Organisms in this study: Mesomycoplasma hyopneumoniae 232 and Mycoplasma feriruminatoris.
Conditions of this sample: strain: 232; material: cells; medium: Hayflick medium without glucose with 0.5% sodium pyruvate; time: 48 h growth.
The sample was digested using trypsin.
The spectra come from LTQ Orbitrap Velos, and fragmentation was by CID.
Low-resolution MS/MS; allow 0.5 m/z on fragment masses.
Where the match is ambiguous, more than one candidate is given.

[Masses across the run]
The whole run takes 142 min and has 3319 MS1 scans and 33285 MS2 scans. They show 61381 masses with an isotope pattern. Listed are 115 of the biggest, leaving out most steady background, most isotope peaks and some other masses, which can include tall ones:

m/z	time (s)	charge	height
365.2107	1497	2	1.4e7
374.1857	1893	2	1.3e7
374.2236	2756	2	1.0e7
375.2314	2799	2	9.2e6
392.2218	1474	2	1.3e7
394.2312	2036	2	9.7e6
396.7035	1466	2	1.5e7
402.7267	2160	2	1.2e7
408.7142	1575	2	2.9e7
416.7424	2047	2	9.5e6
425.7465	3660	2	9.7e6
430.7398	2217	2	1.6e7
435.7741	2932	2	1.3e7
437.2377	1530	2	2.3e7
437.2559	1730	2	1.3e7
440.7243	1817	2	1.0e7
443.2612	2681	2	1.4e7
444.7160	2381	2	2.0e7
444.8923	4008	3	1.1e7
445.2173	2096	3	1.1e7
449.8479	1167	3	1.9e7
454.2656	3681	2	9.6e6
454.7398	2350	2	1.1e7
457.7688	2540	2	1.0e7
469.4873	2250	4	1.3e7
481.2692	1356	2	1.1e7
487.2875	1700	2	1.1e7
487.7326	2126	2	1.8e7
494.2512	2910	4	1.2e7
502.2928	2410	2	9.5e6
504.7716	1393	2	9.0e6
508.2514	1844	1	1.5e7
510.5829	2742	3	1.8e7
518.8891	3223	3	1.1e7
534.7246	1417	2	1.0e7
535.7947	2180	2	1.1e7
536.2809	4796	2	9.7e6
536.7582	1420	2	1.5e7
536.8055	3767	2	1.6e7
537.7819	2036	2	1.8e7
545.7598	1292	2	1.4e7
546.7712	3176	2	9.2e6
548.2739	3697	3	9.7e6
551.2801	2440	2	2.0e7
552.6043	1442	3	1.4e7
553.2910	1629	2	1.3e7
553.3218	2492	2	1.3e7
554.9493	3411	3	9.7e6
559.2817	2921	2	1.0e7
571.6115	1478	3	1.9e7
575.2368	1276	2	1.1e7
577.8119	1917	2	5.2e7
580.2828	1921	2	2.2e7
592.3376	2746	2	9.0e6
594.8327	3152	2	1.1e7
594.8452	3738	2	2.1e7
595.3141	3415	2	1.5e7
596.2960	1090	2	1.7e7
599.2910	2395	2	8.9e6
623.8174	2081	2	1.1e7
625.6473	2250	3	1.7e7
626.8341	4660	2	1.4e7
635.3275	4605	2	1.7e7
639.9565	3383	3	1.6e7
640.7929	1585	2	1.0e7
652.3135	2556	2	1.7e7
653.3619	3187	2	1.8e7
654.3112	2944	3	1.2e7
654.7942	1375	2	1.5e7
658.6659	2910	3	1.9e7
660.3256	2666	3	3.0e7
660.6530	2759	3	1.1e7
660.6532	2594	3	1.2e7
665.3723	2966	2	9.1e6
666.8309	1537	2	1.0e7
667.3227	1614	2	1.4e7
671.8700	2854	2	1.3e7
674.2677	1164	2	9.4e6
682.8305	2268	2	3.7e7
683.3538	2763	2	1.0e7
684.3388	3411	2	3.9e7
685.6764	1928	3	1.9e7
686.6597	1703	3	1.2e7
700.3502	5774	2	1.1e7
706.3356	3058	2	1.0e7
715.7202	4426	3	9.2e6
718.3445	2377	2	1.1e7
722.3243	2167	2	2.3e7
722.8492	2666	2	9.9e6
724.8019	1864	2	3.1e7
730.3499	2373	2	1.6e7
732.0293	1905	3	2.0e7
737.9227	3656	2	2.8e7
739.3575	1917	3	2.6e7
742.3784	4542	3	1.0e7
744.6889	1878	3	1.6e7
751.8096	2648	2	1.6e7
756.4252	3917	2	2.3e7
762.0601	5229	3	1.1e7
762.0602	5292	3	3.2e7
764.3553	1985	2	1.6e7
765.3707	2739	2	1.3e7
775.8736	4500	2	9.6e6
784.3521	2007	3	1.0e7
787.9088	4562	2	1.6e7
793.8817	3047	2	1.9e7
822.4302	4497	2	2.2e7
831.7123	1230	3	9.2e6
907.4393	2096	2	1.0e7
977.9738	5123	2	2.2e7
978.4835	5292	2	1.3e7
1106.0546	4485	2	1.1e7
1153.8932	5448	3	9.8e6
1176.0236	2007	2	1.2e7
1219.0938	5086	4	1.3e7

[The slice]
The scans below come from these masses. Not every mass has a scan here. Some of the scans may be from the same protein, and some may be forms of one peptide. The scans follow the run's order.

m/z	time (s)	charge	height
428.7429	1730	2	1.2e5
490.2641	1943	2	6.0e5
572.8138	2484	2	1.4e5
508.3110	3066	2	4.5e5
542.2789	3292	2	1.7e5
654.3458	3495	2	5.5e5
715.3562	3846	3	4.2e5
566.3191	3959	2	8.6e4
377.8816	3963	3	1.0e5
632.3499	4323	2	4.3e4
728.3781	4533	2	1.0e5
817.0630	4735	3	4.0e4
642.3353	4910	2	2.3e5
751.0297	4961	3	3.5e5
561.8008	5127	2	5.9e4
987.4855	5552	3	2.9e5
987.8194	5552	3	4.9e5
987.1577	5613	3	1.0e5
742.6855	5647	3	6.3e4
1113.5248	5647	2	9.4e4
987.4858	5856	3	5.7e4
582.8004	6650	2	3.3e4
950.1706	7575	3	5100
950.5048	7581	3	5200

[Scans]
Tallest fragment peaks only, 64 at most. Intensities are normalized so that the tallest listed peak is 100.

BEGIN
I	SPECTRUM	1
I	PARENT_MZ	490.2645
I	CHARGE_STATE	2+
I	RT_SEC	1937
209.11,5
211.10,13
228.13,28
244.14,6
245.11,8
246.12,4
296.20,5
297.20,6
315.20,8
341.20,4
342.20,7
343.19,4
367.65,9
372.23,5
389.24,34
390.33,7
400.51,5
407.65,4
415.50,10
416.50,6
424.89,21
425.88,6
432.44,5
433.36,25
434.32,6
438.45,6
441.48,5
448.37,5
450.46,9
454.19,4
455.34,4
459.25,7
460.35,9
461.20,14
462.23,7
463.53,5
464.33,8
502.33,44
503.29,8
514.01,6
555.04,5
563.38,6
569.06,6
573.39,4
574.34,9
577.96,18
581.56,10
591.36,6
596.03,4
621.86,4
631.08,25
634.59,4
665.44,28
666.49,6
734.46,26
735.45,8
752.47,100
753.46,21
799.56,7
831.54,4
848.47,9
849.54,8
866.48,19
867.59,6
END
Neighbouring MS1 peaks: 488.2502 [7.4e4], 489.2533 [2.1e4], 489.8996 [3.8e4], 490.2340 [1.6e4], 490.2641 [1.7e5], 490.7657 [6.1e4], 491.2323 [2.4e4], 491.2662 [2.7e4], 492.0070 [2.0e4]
Peak annotations: 389.24 [y3], 502.33 [y4], 665.44 [y5], 752.47 [y6], 866.48 [y7], 228.13 [b2], 315.20 [b3], 591.36 [b5], 372.23 [y3-NH3], 734.46 [y6-H2O], 848.47 [y7-H2O], 424.89 [y7-H2O++], 211.10 [b2-NH3], 297.20 [b3-H2O], 461.20 [b4-NH3], 573.39 [b5-H2O], 574.34 [b5-NH3], 563.38 [a5], 390.33 [y3 isotope], 503.29 [y4 isotope], 666.49 [y5 isotope], 753.46 [y6 isotope], 867.59 [y7 isotope]
Peptide call: INSYINQK, 99%
Protein: Alanine--tRNA ligase (alaS, Q601M2, Mesomycoplasma hyopneumoniae)

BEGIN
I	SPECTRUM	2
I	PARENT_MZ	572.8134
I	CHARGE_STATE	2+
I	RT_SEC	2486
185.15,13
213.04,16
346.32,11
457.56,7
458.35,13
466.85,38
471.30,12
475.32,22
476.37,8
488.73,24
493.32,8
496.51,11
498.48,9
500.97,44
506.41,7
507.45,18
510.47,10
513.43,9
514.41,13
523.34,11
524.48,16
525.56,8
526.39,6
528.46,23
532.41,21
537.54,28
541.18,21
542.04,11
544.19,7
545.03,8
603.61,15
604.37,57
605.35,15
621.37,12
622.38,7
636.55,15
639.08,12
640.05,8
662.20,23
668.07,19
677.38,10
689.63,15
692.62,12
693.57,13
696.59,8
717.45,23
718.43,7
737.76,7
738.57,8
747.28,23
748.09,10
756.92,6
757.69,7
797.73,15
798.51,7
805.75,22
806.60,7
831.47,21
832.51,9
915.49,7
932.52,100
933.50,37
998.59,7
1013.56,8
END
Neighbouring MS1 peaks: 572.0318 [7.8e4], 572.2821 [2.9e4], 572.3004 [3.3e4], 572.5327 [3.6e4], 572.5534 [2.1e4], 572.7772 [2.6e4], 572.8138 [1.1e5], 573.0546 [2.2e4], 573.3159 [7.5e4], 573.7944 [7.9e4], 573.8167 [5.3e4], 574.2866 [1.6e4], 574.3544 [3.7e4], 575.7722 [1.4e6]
Peak annotations: 346.32 [y3], 475.32 [y4], 604.37 [y5], 717.45 [y6], 831.47 [y7], 932.52 [y8], 466.85 [y8++], 998.59 [b9], 915.49 [y8-NH3], 1013.56 [y9-H2O], 523.34 [b5-H2O], 185.15 [a2], 513.43 [a5], 476.37 [y4 isotope], 605.35 [y5 isotope], 718.43 [y6 isotope], 832.51 [y7 isotope], 933.50 [y8 isotope]
Peptide call: LVTNLEEAQK, 99%
Protein: Alanine--tRNA ligase (alaS, Q601M2, Mesomycoplasma hyopneumoniae)

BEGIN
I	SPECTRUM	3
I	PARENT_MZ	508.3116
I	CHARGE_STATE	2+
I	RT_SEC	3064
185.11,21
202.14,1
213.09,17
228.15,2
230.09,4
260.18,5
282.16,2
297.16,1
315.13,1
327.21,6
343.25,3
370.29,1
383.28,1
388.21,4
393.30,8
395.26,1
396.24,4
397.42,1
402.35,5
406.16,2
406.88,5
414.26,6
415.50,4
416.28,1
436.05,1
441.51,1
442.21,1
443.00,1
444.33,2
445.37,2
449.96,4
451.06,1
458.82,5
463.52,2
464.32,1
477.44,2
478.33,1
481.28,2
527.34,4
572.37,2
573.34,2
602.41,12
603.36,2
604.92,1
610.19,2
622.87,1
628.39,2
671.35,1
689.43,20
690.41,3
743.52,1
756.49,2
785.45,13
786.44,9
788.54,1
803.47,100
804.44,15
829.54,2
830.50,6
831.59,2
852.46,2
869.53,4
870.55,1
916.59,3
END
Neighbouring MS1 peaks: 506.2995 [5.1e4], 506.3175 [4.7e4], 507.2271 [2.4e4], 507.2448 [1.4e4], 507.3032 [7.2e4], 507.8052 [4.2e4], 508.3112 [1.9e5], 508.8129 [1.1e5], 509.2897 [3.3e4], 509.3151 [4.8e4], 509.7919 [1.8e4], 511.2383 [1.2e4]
Peak annotations: 260.18 [y2], 388.21 [y3], 602.41 [y5], 689.43 [y6], 803.47 [y7], 402.35 [y7++], 916.59 [y8], 458.82 [y8++], 213.09 [b2], 327.21 [b3], 414.26 [b4], 527.34 [b5], 628.39 [b6], 756.49 [b7], 869.53 [b8], 785.45 [y7-H2O], 393.30 [y7-H2O++], 396.24 [b4-H2O], 185.11 [a2], 603.36 [y5 isotope], 690.41 [y6 isotope], 804.44 [y7 isotope], 870.55 [b8 isotope]
Peptide call: VINSLTQIK, 99%
Protein: Alanine--tRNA ligase (alaS, Q601M2, Mesomycoplasma hyopneumoniae)

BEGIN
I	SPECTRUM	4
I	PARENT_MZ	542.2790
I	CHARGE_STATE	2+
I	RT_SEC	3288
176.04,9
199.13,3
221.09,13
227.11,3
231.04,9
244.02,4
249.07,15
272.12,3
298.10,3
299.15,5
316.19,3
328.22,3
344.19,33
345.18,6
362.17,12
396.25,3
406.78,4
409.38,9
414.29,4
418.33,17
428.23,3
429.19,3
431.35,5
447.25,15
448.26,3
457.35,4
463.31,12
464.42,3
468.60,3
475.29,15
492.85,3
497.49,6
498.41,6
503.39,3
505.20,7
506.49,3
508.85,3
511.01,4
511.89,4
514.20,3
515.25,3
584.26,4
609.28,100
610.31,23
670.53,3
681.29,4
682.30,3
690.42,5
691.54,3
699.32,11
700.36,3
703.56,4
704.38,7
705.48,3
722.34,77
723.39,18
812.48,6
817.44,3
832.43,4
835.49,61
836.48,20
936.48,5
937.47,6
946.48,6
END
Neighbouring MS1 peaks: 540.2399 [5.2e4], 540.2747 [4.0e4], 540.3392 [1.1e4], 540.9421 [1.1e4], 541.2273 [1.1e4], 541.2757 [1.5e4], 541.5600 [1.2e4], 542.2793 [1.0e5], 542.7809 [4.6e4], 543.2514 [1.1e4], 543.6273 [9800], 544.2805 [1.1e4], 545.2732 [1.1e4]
Peak annotations: 609.28 [y5], 722.34 [y6], 835.49 [y7], 418.33 [y7++], 936.48 [y8], 249.07 [b2], 475.29 [b4], 937.47 [b8], 505.20 [y4-NH3], 817.44 [y7-H2O], 409.38 [y7-H2O++], 231.04 [b2-H2O], 344.19 [b3-H2O], 457.35 [b4-H2O], 832.43 [b7-H2O], 221.09 [a2], 447.25 [a4], 362.17 [y3 or b3], 610.31 [y5 isotope], 723.39 [y6 isotope], 836.48 [y7 isotope]
Peptide call: FTILSC[Carbamidomethyl]QSK, 99%
Protein: Alanine--tRNA ligase (alaS, Q601M2, Mesomycoplasma hyopneumoniae)

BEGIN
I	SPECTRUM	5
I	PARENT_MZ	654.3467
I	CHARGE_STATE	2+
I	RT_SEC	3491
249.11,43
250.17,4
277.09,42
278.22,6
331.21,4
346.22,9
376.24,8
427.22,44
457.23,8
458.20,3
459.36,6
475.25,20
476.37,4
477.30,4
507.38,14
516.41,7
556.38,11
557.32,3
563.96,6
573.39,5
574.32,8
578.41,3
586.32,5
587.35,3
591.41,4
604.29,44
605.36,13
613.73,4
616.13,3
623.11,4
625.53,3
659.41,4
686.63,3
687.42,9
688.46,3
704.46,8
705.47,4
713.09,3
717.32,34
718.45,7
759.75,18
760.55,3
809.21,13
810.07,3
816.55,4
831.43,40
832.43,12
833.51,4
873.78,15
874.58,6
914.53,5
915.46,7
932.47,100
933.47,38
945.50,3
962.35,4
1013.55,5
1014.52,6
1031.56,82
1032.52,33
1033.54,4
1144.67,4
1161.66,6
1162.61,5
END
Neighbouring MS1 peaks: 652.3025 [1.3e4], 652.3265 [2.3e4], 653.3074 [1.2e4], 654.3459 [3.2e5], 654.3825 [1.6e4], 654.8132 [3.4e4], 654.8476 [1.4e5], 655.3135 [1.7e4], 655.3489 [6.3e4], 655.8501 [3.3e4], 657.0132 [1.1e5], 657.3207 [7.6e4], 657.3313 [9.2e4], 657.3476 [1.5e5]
Against scan 2, this peptide measures about 163.07 Da heavier. Shared peaks include scan 2's y3, y4, y5, y6, y7 and y8. Shifted by that mass: scan 2's b9 to 1161.66 (b10 here).
Peak annotations: 346.22 [y3], 475.25 [y4], 604.29 [y5], 717.32 [y6], 831.43 [y7], 932.47 [y8], 1031.56 [y9], 516.41 [y9++], 1144.67 [y10], 277.09 [b2], 376.24 [b3], 477.30 [b4], 591.41 [b5], 704.46 [b6], 962.35 [b8], 1033.54 [b9], 1161.66 [b10], 457.23 [y4-H2O], 586.32 [y5-H2O], 914.53 [y8-H2O], 915.46 [y8-NH3], 1013.55 [y9-H2O], 1014.52 [y9-NH3], 507.38 [y9-H2O++], 459.36 [b4-H2O], 573.39 [b5-H2O], 574.32 [b5-NH3], 687.42 [b6-NH3], 945.50 [b8-NH3], 249.11 [a2], 476.37 [y4 isotope], 605.36 [y5 isotope], 688.46 [b6-NH3 isotope], 705.47 [b6 isotope], 718.45 [y6 isotope], 832.43 [y7 isotope], 933.47 [y8 isotope], 1032.52 [y9 isotope], 1162.61 [b10 isotope]
Peptide call: YLVTNLEEAQK, 99%
Protein: Alanine--tRNA ligase (alaS, Q601M2, Mesomycoplasma hyopneumoniae)

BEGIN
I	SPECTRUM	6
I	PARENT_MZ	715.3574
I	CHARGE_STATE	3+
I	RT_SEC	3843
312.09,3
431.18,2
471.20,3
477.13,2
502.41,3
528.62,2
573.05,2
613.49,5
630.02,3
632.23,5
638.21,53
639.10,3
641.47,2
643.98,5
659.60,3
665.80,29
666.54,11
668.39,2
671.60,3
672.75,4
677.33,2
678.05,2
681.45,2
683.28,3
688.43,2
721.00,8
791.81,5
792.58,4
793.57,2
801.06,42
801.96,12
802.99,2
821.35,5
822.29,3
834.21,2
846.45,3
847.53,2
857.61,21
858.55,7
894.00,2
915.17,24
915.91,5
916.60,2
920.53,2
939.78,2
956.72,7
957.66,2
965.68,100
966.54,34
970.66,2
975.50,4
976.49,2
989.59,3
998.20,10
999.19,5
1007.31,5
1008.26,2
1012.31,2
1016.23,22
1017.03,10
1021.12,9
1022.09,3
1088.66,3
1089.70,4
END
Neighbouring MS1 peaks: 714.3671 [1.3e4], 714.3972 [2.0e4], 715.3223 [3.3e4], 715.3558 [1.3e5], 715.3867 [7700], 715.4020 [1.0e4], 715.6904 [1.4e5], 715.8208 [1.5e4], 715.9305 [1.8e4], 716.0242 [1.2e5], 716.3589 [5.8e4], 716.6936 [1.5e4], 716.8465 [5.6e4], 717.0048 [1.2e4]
Peak annotations: 502.41 [y4], 846.45 [y7], 975.50 [y8], 1088.66 [y9], 721.00 [y13++], 801.06 [y14++], 857.61 [y15++], 915.17 [y16++], 965.68 [y17++], 1016.23 [y18++], 431.18 [b4], 638.21 [y17-H2O+++], 976.49 [y8 isotope]
Peptide call: ITTDLC[Carbamidomethyl]GGTHIENTELLEK, 99%
Protein: Alanine--tRNA ligase (alaS, Q601M2, Mesomycoplasma hyopneumoniae)

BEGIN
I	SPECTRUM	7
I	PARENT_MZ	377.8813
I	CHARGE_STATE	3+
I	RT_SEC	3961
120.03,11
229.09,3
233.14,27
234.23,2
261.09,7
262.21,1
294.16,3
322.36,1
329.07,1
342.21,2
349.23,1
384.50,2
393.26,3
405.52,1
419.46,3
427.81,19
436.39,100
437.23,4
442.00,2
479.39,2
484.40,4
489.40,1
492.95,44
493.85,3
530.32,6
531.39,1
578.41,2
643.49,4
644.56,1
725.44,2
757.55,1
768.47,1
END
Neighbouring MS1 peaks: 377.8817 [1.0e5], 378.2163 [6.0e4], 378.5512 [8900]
Peak annotations: 294.16 [y2], 393.26 [y3], 530.32 [y4], 643.49 [y5], 436.39 [y7++], 492.95 [y8++], 261.09 [b2], 427.81 [y7-NH3++], 233.14 [a2], 120.03 [Imm-F], 531.39 [y4 isotope], 644.56 [y5 isotope]
Peptide call: FLNNIHVFK, 99%
Protein: Alanine--tRNA ligase (alaS, Q601M2, Mesomycoplasma hyopneumoniae)

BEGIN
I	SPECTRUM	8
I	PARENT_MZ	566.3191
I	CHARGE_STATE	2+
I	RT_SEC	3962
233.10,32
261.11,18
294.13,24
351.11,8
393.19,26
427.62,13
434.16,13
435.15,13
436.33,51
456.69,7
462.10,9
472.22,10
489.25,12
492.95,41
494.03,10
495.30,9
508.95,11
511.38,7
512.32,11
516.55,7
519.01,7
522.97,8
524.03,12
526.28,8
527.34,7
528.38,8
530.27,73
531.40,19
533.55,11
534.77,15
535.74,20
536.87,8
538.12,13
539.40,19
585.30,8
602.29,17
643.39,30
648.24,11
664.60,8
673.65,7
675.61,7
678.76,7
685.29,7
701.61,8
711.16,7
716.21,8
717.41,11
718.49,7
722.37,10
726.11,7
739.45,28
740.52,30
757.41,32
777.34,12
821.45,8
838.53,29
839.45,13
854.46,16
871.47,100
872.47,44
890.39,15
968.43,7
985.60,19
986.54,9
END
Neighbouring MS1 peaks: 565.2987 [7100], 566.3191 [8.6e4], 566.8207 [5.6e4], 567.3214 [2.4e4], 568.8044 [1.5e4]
The same neutral mass as scan 7, at another charge and at about the same time. Shared peaks include that scan's b2, y2, y3, y4, y5, y7++ and y8++.
Peak annotations: 294.13 [y2], 393.19 [y3], 530.27 [y4], 643.39 [y5], 757.41 [y6], 871.47 [y7], 436.33 [y7++], 492.95 [y8++], 261.11 [b2], 489.25 [b4], 602.29 [b5], 739.45 [b6], 838.53 [b7], 985.60 [b8], 512.32 [y4-H2O], 854.46 [y7-NH3], 472.22 [b4-NH3], 585.30 [b5-NH3], 722.37 [b6-NH3], 821.45 [b7-NH3], 968.43 [b8-NH3], 233.10 [a2], 531.40 [y4 isotope], 839.45 [b7 isotope], 872.47 [y7 isotope], 986.54 [b8 isotope]
Peptide call: FLNNIHVFK, 99%
Protein: Alanine--tRNA ligase (alaS, Q601M2, Mesomycoplasma hyopneumoniae)

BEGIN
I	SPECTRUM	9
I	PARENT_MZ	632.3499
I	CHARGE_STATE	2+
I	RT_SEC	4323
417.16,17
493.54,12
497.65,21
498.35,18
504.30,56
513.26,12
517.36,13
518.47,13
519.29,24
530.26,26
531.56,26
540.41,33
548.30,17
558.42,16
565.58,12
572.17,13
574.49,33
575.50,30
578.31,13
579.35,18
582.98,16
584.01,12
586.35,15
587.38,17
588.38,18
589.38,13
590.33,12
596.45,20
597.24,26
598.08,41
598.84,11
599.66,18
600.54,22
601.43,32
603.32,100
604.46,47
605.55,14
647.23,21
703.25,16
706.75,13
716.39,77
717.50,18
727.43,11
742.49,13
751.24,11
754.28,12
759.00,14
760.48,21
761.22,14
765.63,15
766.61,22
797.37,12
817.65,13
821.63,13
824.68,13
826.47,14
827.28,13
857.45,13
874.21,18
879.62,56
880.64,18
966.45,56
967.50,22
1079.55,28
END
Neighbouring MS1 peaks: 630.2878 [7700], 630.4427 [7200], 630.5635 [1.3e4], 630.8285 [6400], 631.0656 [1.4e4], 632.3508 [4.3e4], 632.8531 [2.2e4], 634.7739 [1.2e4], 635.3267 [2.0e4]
Peak annotations: 504.30 [y4], 603.32 [y5], 716.39 [y6], 879.62 [y7], 966.45 [y8], 1079.55 [y9], 540.41 [y9++], 548.30 [b5], 760.48 [b7], 530.26 [b5-H2O], 742.49 [b7-H2O], 857.45 [b8-NH3], 604.46 [y5 isotope], 717.50 [y6 isotope], 880.64 [y7 isotope], 967.50 [y8 isotope]
Peptide call: LALSYLVNNEK, 99%
Protein: Uncharacterized protein (mhp337, Q600W7, Mesomycoplasma hyopneumoniae)

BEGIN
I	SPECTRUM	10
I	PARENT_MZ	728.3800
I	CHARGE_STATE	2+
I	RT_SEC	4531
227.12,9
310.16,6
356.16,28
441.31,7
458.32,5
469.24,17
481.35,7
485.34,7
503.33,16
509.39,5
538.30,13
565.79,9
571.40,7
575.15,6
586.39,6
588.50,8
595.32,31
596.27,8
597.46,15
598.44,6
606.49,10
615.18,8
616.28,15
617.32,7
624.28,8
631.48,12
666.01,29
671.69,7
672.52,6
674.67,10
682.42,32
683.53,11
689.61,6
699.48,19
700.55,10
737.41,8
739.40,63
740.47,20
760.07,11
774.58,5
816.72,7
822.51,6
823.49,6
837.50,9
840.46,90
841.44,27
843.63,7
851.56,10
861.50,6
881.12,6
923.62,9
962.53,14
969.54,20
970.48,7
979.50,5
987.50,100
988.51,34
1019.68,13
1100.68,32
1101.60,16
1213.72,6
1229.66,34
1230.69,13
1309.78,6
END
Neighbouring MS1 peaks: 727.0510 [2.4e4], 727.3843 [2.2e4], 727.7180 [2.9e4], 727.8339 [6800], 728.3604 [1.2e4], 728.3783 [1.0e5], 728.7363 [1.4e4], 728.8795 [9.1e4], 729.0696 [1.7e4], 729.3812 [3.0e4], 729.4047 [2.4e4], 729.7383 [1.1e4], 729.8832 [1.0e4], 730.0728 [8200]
Peak annotations: 310.16 [y2], 481.35 [y4], 538.30 [y5], 595.32 [y6], 682.42 [y7], 739.40 [y8], 840.46 [y9], 987.50 [y10], 1100.68 [y11], 1229.66 [y12], 227.12 [b2], 356.16 [b3], 469.24 [b4], 616.28 [b5], 774.58 [b7], 861.50 [b8], 1309.78 [b13], 822.51 [y9-H2O], 823.49 [y9-NH3], 969.54 [y10-H2O], 485.34 [y10-H2O++], 606.49 [y12-H2O++], 699.48 [b6-H2O], 843.63 [b8-H2O], 441.31 [a4], 588.50 [a5], 689.61 [a6], 596.27 [y6 isotope], 617.32 [b5 isotope], 683.53 [y7 isotope], 700.55 [b6-H2O isotope], 740.47 [y8 isotope], 841.44 [y9 isotope], 988.51 [y10 isotope], 1101.60 [y11 isotope], 1230.69 [y12 isotope]
Peptide call: ILEIFTGSGGGNYK, 99%
Protein: Alanine--tRNA ligase (alaS, Q601M2, Mesomycoplasma hyopneumoniae)

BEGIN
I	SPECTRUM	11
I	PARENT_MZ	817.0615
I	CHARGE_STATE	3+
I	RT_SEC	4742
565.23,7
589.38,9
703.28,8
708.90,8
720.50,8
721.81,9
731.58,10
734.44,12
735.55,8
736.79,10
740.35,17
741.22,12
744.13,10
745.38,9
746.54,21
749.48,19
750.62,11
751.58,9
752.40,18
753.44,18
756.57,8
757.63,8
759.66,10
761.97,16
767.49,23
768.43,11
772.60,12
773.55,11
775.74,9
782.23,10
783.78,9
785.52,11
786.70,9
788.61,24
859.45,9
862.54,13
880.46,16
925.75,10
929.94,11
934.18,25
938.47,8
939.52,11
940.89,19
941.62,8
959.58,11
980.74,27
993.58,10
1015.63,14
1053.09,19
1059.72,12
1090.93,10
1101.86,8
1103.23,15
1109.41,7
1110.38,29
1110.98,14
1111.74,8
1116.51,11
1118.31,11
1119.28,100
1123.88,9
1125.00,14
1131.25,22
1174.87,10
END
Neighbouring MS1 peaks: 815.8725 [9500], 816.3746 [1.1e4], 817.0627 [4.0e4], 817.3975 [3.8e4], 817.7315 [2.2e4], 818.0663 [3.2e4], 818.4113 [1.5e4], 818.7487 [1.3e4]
Peak annotations: none
Peptide call: unidentified

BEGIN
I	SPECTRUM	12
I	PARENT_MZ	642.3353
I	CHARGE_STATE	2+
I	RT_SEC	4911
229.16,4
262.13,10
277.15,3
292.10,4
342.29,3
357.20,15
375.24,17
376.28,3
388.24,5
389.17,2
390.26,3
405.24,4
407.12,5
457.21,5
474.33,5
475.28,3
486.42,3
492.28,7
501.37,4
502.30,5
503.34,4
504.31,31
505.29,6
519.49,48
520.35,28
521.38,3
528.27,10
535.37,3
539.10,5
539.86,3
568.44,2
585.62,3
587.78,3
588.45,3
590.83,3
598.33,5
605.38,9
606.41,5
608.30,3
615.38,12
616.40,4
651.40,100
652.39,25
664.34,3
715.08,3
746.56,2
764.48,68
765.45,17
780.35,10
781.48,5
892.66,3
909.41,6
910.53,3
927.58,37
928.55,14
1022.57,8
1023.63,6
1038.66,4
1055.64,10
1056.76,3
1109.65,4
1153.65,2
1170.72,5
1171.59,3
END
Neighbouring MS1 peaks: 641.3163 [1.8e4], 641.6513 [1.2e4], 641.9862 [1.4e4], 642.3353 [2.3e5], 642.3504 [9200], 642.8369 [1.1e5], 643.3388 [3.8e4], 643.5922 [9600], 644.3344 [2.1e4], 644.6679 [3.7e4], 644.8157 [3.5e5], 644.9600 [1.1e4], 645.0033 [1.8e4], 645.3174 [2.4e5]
Peak annotations: 262.13 [y2], 375.24 [y3], 504.31 [y4], 651.40 [y5], 764.48 [y6], 927.58 [y7], 1055.64 [y8], 528.27 [y8++], 1170.72 [y9], 229.16 [b2], 357.20 [b3], 780.35 [b6], 909.41 [b7], 1022.57 [b8], 1109.65 [b9], 519.49 [y8-H2O++], 1153.65 [y9-NH3], 502.30 [b4-H2O], 615.38 [b5-H2O], 492.28 [a4], 605.38 [a5], 376.28 [y3 isotope], 505.29 [y4 isotope], 652.39 [y5 isotope], 765.45 [y6 isotope], 781.48 [b6 isotope], 928.55 [y7 isotope], 1023.63 [b8 isotope], 1056.76 [y8 isotope], 1171.59 [y9 isotope]
Peptide call: LDQYIFELSR, 99%

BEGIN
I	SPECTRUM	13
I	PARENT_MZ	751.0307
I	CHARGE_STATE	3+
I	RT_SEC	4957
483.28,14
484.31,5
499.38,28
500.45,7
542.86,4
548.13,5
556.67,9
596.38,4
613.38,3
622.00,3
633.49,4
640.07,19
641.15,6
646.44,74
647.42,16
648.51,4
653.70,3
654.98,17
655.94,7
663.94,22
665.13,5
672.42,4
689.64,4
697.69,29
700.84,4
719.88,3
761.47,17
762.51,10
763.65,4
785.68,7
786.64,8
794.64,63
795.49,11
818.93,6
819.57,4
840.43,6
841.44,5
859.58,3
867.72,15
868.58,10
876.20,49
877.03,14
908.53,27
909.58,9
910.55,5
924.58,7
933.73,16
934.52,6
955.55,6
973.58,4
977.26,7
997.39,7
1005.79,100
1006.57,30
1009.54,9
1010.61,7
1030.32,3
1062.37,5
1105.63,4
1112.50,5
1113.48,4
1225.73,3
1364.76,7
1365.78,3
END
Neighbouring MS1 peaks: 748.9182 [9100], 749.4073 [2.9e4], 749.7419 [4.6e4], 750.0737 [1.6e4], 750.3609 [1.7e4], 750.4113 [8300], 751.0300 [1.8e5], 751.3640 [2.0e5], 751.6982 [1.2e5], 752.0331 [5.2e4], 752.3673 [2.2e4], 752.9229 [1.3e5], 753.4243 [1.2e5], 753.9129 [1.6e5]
Peak annotations: 499.38 [y4], 646.44 [y5], 761.47 [y6], 908.53 [y7], 1009.54 [y8], 640.07 [y10++], 697.69 [y11++], 818.93 [y13++], 876.20 [y14++], 933.73 [y15++], 977.26 [y16++], 1005.79 [y17++], 622.00 [b11++], 672.42 [b12++], 1105.63 [y9-NH3], 483.28 [b5-H2O], 840.43 [b8-H2O], 1112.50 [b10-NH3], 794.64 [b14-H2O++], 500.45 [y4 isotope], 647.42 [y5 isotope], 762.51 [y6 isotope], 909.58 [y7 isotope], 1010.61 [y8 isotope], 1113.48 [b10-NH3 isotope]
Peptide call: QLGSDNNEDRLTFDFPLNR, 99%
Protein: Alanine--tRNA ligase (alaS, Q601M2, Mesomycoplasma hyopneumoniae)

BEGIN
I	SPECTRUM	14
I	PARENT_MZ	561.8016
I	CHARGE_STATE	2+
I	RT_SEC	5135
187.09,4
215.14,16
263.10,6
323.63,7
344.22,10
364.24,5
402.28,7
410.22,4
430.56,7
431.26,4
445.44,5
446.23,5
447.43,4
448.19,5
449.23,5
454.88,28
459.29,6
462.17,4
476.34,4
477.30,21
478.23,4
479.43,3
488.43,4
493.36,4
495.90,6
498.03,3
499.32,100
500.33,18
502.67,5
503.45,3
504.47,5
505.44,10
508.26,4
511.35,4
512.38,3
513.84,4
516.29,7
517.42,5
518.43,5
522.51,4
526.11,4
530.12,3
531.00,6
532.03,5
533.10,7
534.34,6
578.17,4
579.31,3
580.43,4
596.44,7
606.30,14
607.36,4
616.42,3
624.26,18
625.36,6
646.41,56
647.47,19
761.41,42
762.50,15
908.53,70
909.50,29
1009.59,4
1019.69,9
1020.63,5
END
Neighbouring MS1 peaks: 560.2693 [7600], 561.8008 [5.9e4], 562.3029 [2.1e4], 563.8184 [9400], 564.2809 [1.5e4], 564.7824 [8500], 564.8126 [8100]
Against scan 13, the neutral mass is about 1128.48 Da lighter. Recurring here: scan 13's y4, y5, y6, y7 and y8.
Peak annotations: 402.28 [y3], 499.32 [y4], 646.41 [y5], 761.41 [y6], 908.53 [y7], 454.88 [y7++], 1009.59 [y8], 505.44 [y8++], 215.14 [b2], 477.30 [b4], 624.26 [b5], 344.22 [b3-H2O], 459.29 [b4-H2O], 606.30 [b5-H2O], 187.09 [a2], 449.23 [a4], 478.23 [b4 isotope], 500.33 [y4 isotope], 607.36 [b5-H2O isotope], 625.36 [b5 isotope], 647.47 [y5 isotope], 762.50 [y6 isotope], 909.50 [y7 isotope]
Peptide call: LTFDFPLNR, 99%
Protein: Alanine--tRNA ligase (alaS, Q601M2, Mesomycoplasma hyopneumoniae)

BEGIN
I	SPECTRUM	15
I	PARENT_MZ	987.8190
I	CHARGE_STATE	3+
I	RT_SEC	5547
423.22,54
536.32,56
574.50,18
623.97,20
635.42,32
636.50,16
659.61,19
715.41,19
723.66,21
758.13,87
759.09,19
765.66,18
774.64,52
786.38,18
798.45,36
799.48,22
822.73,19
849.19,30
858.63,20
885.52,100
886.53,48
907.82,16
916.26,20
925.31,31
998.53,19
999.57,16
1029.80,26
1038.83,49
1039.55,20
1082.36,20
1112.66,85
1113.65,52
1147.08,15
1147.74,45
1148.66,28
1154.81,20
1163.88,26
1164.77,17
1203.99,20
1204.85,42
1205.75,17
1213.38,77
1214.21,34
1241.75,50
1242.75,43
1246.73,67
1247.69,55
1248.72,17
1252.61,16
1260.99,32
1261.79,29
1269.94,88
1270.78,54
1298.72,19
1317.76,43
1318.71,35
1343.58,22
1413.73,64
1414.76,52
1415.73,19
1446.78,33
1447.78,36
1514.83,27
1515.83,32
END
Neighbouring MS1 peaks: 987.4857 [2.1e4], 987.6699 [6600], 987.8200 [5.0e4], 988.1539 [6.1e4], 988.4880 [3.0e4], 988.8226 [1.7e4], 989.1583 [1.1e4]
Peak annotations: 423.22 [y3], 536.32 [y4], 635.42 [y5], 798.45 [y6], 885.52 [y7], 998.53 [y8], 1113.65 [y9], 1242.75 [y10], 1414.76 [y12], 1515.83 [y13], 858.63 [y15++], 907.82 [y16++], 1147.74 [b10], 574.50 [b10++], 1246.73 [b11], 623.97 [b11++], 1317.76 [b12], 659.61 [b12++], 1446.78 [b13], 774.64 [b14++], 925.31 [b17++], 1343.58 [b24++], 1298.72 [y23-H2O++], 765.66 [b14-H2O++], 636.50 [y5 isotope], 799.48 [y6 isotope], 886.53 [y7 isotope], 1148.66 [b10 isotope], 1247.69 [b11 isotope], 1318.71 [b12 isotope], 1415.73 [y12 isotope], 1447.78 [b13 isotope]
Peptide call: ISFLANKDEEVAETN[Deamidated]GEN[Deamidated]LSYVIFEK, 30%; ISFLANKDEEVAETN[Deamidated]GENLSYVIFEK picked at isotope +1, 30%; ISFLAN[Deamidated]KDEEVAETN[Deamidated]GENLSYVIFEK, 30%
Protein: Alanine--tRNA ligase (alaS, Q601M2, Mesomycoplasma hyopneumoniae)

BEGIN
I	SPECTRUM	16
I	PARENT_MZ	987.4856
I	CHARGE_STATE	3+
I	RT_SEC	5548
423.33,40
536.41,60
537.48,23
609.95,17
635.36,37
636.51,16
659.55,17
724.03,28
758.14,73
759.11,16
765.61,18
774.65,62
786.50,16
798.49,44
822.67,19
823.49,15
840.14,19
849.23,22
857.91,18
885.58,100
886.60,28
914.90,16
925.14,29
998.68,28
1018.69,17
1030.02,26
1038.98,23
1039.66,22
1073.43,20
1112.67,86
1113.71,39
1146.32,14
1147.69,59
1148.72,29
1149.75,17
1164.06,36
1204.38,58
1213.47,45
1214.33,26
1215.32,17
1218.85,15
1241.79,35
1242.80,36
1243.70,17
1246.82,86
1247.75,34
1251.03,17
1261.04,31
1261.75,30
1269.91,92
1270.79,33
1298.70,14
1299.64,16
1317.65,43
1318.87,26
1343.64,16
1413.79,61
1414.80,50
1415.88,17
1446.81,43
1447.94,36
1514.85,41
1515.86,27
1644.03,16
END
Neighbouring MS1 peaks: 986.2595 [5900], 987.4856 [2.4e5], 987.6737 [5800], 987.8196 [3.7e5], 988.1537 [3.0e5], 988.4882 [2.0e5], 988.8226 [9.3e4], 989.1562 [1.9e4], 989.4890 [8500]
Peak annotations: 423.33 [y3], 536.41 [y4], 635.36 [y5], 798.49 [y6], 885.58 [y7], 998.68 [y8], 1112.67 [y9], 1241.79 [y10], 1298.70 [y11], 1413.79 [y12], 1514.85 [y13], 758.14 [y13++], 822.67 [y14++], 857.91 [y15++], 1251.03 [y22++], 1018.69 [b9], 1147.69 [b10], 1246.82 [b11], 1317.65 [b12], 659.55 [b12++], 1446.81 [b13], 724.03 [b13++], 774.65 [b14++], 925.14 [b17++], 1038.98 [b19++], 1213.47 [b22++], 1269.91 [b23++], 1343.64 [b24++], 849.23 [y15-H2O++], 765.61 [b14-H2O++], 1204.38 [b22-H2O++], 537.48 [y4 isotope], 636.51 [y5 isotope], 886.60 [y7 isotope], 1113.71 [y9 isotope], 1148.72 [b10 isotope], 1247.75 [b11 isotope], 1414.80 [y12 isotope], 1447.94 [b13 isotope], 1515.86 [y13 isotope]
Peptide call: ISFLANKDEEVAETN[Deamidated]GENLSYVIFEK, 90%
Protein: Alanine--tRNA ligase (alaS, Q601M2, Mesomycoplasma hyopneumoniae)

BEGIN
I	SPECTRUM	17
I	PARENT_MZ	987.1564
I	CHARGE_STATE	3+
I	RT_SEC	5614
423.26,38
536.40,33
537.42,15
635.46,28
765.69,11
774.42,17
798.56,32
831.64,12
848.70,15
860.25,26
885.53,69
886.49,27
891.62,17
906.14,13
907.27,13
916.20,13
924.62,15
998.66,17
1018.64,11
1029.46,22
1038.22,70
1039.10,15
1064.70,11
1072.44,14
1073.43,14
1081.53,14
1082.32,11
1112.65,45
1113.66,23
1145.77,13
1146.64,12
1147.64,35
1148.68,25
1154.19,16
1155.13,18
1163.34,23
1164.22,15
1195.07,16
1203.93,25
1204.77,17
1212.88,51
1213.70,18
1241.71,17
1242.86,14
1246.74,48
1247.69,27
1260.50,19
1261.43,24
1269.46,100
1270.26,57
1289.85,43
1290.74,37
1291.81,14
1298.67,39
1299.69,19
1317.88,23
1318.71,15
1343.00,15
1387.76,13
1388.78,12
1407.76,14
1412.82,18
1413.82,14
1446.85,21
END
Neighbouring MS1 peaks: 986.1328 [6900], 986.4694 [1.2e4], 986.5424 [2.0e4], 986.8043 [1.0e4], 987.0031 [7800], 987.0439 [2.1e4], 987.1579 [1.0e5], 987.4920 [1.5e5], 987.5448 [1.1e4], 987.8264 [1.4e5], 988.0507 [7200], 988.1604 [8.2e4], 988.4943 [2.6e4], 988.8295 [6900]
Relative to scan 16, the neutral mass is about 0.99 Da lighter. The peaks in common include scan 16's y4, y5, y6, y7, y8, y9, y10 and y11.
Peak annotations: 423.26 [y3], 536.40 [y4], 635.46 [y5], 798.56 [y6], 885.53 [y7], 998.66 [y8], 1112.65 [y9], 1241.71 [y10], 1298.67 [y11], 1412.82 [y12], 1018.64 [b9], 1147.64 [b10], 1246.74 [b11], 1317.88 [b12], 1446.85 [b13], 831.64 [b15++], 860.25 [b16++], 924.62 [b17++], 1038.22 [b19++], 1081.53 [b20++], 1163.34 [b21++], 1212.88 [b22++], 1269.46 [b23++], 1343.00 [b24++], 765.69 [b14-H2O++], 1154.19 [b21-H2O++], 774.42 [b14++ or b7], 537.42 [y4 isotope], 886.49 [y7 isotope], 1113.66 [y9 isotope], 1148.68 [b10 isotope], 1242.86 [y10 isotope], 1247.69 [b11 isotope], 1318.71 [b12 isotope], 1413.82 [y12 isotope]
Peptide call: ISFLANKDEEVAETNGENLSYVIFEK, 99%
Protein: Alanine--tRNA ligase (alaS, Q601M2, Mesomycoplasma hyopneumoniae)

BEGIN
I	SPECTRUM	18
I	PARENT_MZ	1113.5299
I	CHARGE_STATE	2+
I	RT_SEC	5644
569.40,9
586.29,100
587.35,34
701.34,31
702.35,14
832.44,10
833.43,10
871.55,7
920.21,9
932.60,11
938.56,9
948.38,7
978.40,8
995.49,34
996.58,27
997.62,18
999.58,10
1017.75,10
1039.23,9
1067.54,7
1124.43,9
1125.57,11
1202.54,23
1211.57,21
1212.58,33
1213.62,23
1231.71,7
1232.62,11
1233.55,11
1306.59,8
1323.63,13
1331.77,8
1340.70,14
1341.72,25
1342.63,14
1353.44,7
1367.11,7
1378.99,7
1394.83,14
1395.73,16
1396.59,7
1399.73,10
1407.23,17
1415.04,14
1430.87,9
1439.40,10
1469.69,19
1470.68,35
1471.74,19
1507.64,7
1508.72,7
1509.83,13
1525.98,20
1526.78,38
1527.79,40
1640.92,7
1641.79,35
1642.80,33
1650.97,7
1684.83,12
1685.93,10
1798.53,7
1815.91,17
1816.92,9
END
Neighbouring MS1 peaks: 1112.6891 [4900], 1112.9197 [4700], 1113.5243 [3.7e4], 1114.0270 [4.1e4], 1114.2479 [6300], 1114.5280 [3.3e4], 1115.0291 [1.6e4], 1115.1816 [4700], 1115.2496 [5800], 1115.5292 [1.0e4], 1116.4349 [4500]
Peak annotations: 586.29 [y5], 701.34 [y6], 832.44 [y7], 995.49 [y8], 1124.43 [y9], 1211.57 [y10], 1340.70 [y11], 1469.69 [y12], 1231.71 [b11], 1394.83 [b12], 1640.92 [b14], 569.40 [y5-NH3], 978.40 [y8-NH3], 1323.63 [y11-NH3], 1507.64 [b13-H2O], 1508.72 [b13-NH3], 587.35 [y5 isotope], 702.35 [y6 isotope], 996.58 [y8 isotope]
Peptide call: LNAIMTLEESEYMDPNSLR, 99%
Protein: Alanine--tRNA ligase (alaS, Q601M2, Mesomycoplasma hyopneumoniae)

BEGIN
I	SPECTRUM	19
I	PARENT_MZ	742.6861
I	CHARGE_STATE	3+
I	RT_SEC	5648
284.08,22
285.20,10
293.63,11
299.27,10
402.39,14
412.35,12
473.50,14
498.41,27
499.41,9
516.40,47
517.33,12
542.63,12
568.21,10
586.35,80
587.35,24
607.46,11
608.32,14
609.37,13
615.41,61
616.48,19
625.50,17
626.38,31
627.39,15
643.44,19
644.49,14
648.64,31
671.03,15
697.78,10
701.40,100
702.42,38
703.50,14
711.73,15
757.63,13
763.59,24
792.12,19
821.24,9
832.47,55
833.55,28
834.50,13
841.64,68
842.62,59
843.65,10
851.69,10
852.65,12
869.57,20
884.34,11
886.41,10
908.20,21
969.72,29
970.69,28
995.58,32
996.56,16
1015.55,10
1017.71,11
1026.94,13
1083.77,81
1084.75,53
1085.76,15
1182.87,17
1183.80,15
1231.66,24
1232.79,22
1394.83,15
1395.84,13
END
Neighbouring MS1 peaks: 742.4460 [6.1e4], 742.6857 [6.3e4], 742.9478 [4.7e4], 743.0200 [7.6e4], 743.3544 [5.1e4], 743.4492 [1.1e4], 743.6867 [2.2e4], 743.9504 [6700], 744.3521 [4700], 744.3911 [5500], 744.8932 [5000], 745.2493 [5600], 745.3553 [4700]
The same neutral mass as scan 18, in a different charge state and at about the same time. The peaks in common include scan 18's b11, b12, y5, y6, y7 and y8.
Peak annotations: 586.35 [y5], 701.40 [y6], 832.47 [y7], 995.58 [y8], 498.41 [y8++], 671.03 [y11++], 792.12 [y13++], 908.20 [y15++], 299.27 [b3], 412.35 [b4], 757.63 [b7], 886.41 [b8], 1015.55 [b9], 1231.66 [b11], 1394.83 [b12], 697.78 [b12++], 763.59 [b13++], 821.24 [b14++], 626.38 [b6-H2O], 607.46 [b11-H2O++], 1017.71 [b18-H2O++], 869.57 [b15++ or b8-NH3], 587.35 [y5 isotope], 702.42 [y6 isotope], 833.55 [y7 isotope], 996.56 [y8 isotope], 1232.79 [b11 isotope], 1395.84 [b12 isotope]
Peptide call: LNAIMTLEESEYMDPNSLR, 99%
Protein: Alanine--tRNA ligase (alaS, Q601M2, Mesomycoplasma hyopneumoniae)

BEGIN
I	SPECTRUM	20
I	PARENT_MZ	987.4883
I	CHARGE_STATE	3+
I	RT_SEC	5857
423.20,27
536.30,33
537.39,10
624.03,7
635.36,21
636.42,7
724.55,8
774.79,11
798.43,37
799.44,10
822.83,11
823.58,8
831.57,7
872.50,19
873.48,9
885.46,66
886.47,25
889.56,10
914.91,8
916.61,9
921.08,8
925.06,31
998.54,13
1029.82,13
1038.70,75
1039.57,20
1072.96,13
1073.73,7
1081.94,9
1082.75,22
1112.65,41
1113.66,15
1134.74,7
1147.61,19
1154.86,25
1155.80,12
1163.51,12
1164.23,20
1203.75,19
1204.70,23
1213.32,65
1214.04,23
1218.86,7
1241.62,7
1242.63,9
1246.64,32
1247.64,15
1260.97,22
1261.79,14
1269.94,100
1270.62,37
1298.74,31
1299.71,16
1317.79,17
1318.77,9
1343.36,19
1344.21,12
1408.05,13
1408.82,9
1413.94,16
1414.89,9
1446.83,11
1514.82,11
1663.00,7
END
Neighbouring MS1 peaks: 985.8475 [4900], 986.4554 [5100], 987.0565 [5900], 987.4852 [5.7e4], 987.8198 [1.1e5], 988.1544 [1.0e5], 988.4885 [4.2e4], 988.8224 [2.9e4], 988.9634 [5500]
The same precursor as scan 16, but 5 min later. The peaks in common include scan 16's y5, y6, y7, y8, y9, y10, y11 and y13.
Peak annotations: 423.20 [y3], 536.30 [y4], 635.36 [y5], 798.43 [y6], 885.46 [y7], 998.54 [y8], 1112.65 [y9], 1241.62 [y10], 1298.74 [y11], 1514.82 [y13], 921.08 [y24+++], 889.56 [b8], 1147.61 [b10], 1246.64 [b11], 624.03 [b11++], 1317.79 [b12], 1446.83 [b13], 774.79 [b14++], 925.06 [b17++], 1038.70 [b19++], 1081.94 [b20++], 1163.51 [b21++], 1213.32 [b22++], 1269.94 [b23++], 1343.36 [b24++], 1408.05 [b25++], 1072.96 [b20-H2O++], 822.83 [y14++ or b15-H2O++], 537.39 [y4 isotope], 636.42 [y5 isotope], 799.44 [y6 isotope], 886.47 [y7 isotope], 1113.66 [y9 isotope], 1247.64 [b11 isotope], 1299.71 [y11 isotope], 1318.77 [b12 isotope]
Peptide call: ISFLANKDEEVAETN[Deamidated]GENLSYVIFEK, 90%
Protein: Alanine--tRNA ligase (alaS, Q601M2, Mesomycoplasma hyopneumoniae)

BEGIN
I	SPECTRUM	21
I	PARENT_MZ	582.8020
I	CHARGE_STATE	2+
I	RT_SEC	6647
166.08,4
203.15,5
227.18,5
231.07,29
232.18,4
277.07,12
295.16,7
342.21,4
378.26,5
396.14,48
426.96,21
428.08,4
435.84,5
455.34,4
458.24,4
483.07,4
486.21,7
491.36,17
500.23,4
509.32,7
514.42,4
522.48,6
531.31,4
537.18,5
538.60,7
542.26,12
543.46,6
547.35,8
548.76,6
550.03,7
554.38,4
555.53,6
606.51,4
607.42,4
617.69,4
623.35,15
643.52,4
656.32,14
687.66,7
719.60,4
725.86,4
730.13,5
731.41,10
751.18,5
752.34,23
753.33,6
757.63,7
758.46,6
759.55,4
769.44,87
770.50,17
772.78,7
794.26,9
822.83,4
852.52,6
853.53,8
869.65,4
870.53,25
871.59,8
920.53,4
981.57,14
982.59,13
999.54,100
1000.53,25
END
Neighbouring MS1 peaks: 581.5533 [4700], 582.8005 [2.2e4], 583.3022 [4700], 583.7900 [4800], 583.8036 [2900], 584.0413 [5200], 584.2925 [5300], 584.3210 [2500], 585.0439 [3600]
Peak annotations: 166.08 [y1], 295.16 [y2], 396.14 [y3], 509.32 [y4], 623.35 [y5], 752.34 [y6], 227.18 [b2], 542.26 [b4], 656.32 [b5], 769.44 [b6], 870.53 [b7], 999.54 [b8], 277.07 [y2-H2O], 378.26 [y3-H2O], 491.36 [y4-H2O], 852.52 [b7-H2O], 853.53 [b7-NH3], 981.57 [b8-H2O], 543.46 [b4 isotope], 753.33 [y6 isotope], 770.50 [b6 isotope], 871.59 [b7 isotope], 1000.53 [b8 isotope]
Peptide call: LLWENITEF, 99%
Protein: Alanine--tRNA ligase (alaS, Q601M2, Mesomycoplasma hyopneumoniae)

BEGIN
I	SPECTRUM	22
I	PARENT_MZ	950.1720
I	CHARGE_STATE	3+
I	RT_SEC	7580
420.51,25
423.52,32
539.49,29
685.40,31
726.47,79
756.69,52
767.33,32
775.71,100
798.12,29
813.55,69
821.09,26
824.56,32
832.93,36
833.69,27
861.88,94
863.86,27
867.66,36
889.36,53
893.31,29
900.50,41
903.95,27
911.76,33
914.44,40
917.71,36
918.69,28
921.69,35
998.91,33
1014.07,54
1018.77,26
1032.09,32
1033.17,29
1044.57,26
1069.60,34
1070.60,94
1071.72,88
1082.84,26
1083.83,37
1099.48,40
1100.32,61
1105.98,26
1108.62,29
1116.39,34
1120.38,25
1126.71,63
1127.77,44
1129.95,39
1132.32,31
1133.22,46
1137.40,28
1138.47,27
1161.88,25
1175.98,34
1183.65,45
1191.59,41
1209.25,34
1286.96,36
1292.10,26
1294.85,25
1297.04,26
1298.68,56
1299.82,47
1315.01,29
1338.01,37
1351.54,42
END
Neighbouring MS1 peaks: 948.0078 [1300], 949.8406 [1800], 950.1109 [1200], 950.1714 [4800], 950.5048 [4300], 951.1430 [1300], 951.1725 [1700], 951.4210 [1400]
Peak annotations: 685.40 [y5], 1070.60 [y8], 1183.65 [y9], 1298.68 [y10], 861.88 [y14++], 1032.09 [y17++], 1191.59 [y20++], 1126.71 [b10], 726.47 [b13++], 1018.77 [b18++], 1082.84 [b19++], 1108.62 [b10-H2O], 813.55 [y6 or y13++], 1127.77 [b10 isotope], 1299.82 [y10 isotope]
Peptide call: KIEPNFGLNLPN[Deamidated]LVDLEQQFDYLK, 35%; KIEPNFGLNLPNLVDLEQQFDYLK picked at isotope +1, 30%; KIEPNFGLN[Deamidated]LPNLVDLEQQFDYLK, 15%; KIEPN[Deamidated]FGLNLPNLVDLEQQFDYLK, 10%
Protein: Alanine--tRNA ligase (alaS, Q601M2, Mesomycoplasma hyopneumoniae)

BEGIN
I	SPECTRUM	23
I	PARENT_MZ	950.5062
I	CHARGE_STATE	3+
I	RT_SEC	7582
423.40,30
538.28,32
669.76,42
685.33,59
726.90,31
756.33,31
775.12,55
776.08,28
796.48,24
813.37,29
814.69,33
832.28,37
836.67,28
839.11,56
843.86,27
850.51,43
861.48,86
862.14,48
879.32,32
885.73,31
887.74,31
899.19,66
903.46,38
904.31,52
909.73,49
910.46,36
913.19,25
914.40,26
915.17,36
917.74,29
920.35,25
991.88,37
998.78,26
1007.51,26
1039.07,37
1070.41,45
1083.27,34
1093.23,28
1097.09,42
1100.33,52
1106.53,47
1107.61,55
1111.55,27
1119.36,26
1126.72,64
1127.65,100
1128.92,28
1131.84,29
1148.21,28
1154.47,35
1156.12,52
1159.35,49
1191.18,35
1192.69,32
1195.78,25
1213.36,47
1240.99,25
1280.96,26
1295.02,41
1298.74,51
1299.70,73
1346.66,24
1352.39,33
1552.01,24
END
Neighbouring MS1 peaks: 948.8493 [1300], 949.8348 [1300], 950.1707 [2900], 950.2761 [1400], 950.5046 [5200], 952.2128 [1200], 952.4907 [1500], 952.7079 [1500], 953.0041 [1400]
Peak annotations: 423.40 [y3], 538.28 [y4], 685.33 [y5], 813.37 [y6], 1070.41 [y8], 1298.74 [y10], 756.33 [y12++], 861.48 [y14++], 917.74 [y15++], 1191.18 [y20++], 1127.65 [b10], 669.76 [b12++], 726.90 [b13++], 1156.12 [b20++], 1295.02 [b22++], 796.48 [y6-NH3]
Peptide call: KIEPNFGLN[Deamidated]LPNLVDLEQQFDYLK picked at isotope +1, 35%; KIEPNFGLNLPNLVDLEQQFDYLK picked at isotope +2, 20%; KIEPN[Deamidated]FGLNLPNLVDLEQQFDYLK picked at isotope +1, 20%; KIEPNFGLNLPN[Deamidated]LVDLEQQFDYLK picked at isotope +1, 10%
Protein: Alanine--tRNA ligase (alaS, Q601M2, Mesomycoplasma hyopneumoniae)

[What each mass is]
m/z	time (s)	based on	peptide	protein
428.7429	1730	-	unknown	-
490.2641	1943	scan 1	INSYINQK	alaS
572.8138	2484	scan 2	LVTNLEEAQK	alaS
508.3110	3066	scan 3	VINSLTQIK	alaS
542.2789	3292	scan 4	FTILSC[Carbamidomethyl]QSK	alaS
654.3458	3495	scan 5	YLVTNLEEAQK	alaS
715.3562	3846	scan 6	ITTDLC[Carbamidomethyl]GGTHIENTELLEK	alaS
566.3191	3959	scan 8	FLNNIHVFK	alaS
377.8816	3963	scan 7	FLNNIHVFK	alaS
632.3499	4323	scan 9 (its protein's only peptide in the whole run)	LALSYLVNNEK	mhp337 (rests on one peptide)
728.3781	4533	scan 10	ILEIFTGSGGGNYK	alaS
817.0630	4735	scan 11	unknown	-
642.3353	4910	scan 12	LDQYIFELSR	-
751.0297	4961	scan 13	QLGSDNNEDRLTFDFPLNR	alaS
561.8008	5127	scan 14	LTFDFPLNR	alaS
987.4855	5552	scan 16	ISFLANKDEEVAETN[Deamidated]GENLSYVIFEK	alaS
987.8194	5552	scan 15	ISFLANKDEEVAETN[Deamidated]GEN[Deamidated]LSYVIFEK (modification uncertain)	alaS
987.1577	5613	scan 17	ISFLANKDEEVAETNGENLSYVIFEK	alaS
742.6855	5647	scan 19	LNAIMTLEESEYMDPNSLR	alaS
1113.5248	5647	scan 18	LNAIMTLEESEYMDPNSLR	alaS
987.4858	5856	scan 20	ISFLANKDEEVAETN[Deamidated]GENLSYVIFEK	alaS
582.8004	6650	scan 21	LLWENITEF	alaS
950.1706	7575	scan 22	KIEPNFGLNLPN[Deamidated]LVDLEQQFDYLK (uncertain)	alaS
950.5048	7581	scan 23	KIEPNFGLN[Deamidated]LPNLVDLEQQFDYLK picked at isotope +1 (uncertain)	alaS

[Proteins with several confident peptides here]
- Scans 1, 2, 3, 4, 5, 6, 7, 8, 10, 13, 14, 15, 16, 17, 18, 19, 20, 21, 22 and 23: 14 peptides of Alanine--tRNA ligase (alaS, Q601M2, Mesomycoplasma hyopneumoniae). These scans cover residues 442-450, 468-493, 527-535, 580-598, 612-619, 624-653, 660-687, 727-750, 844-857 and 875-883 of its 883 residues.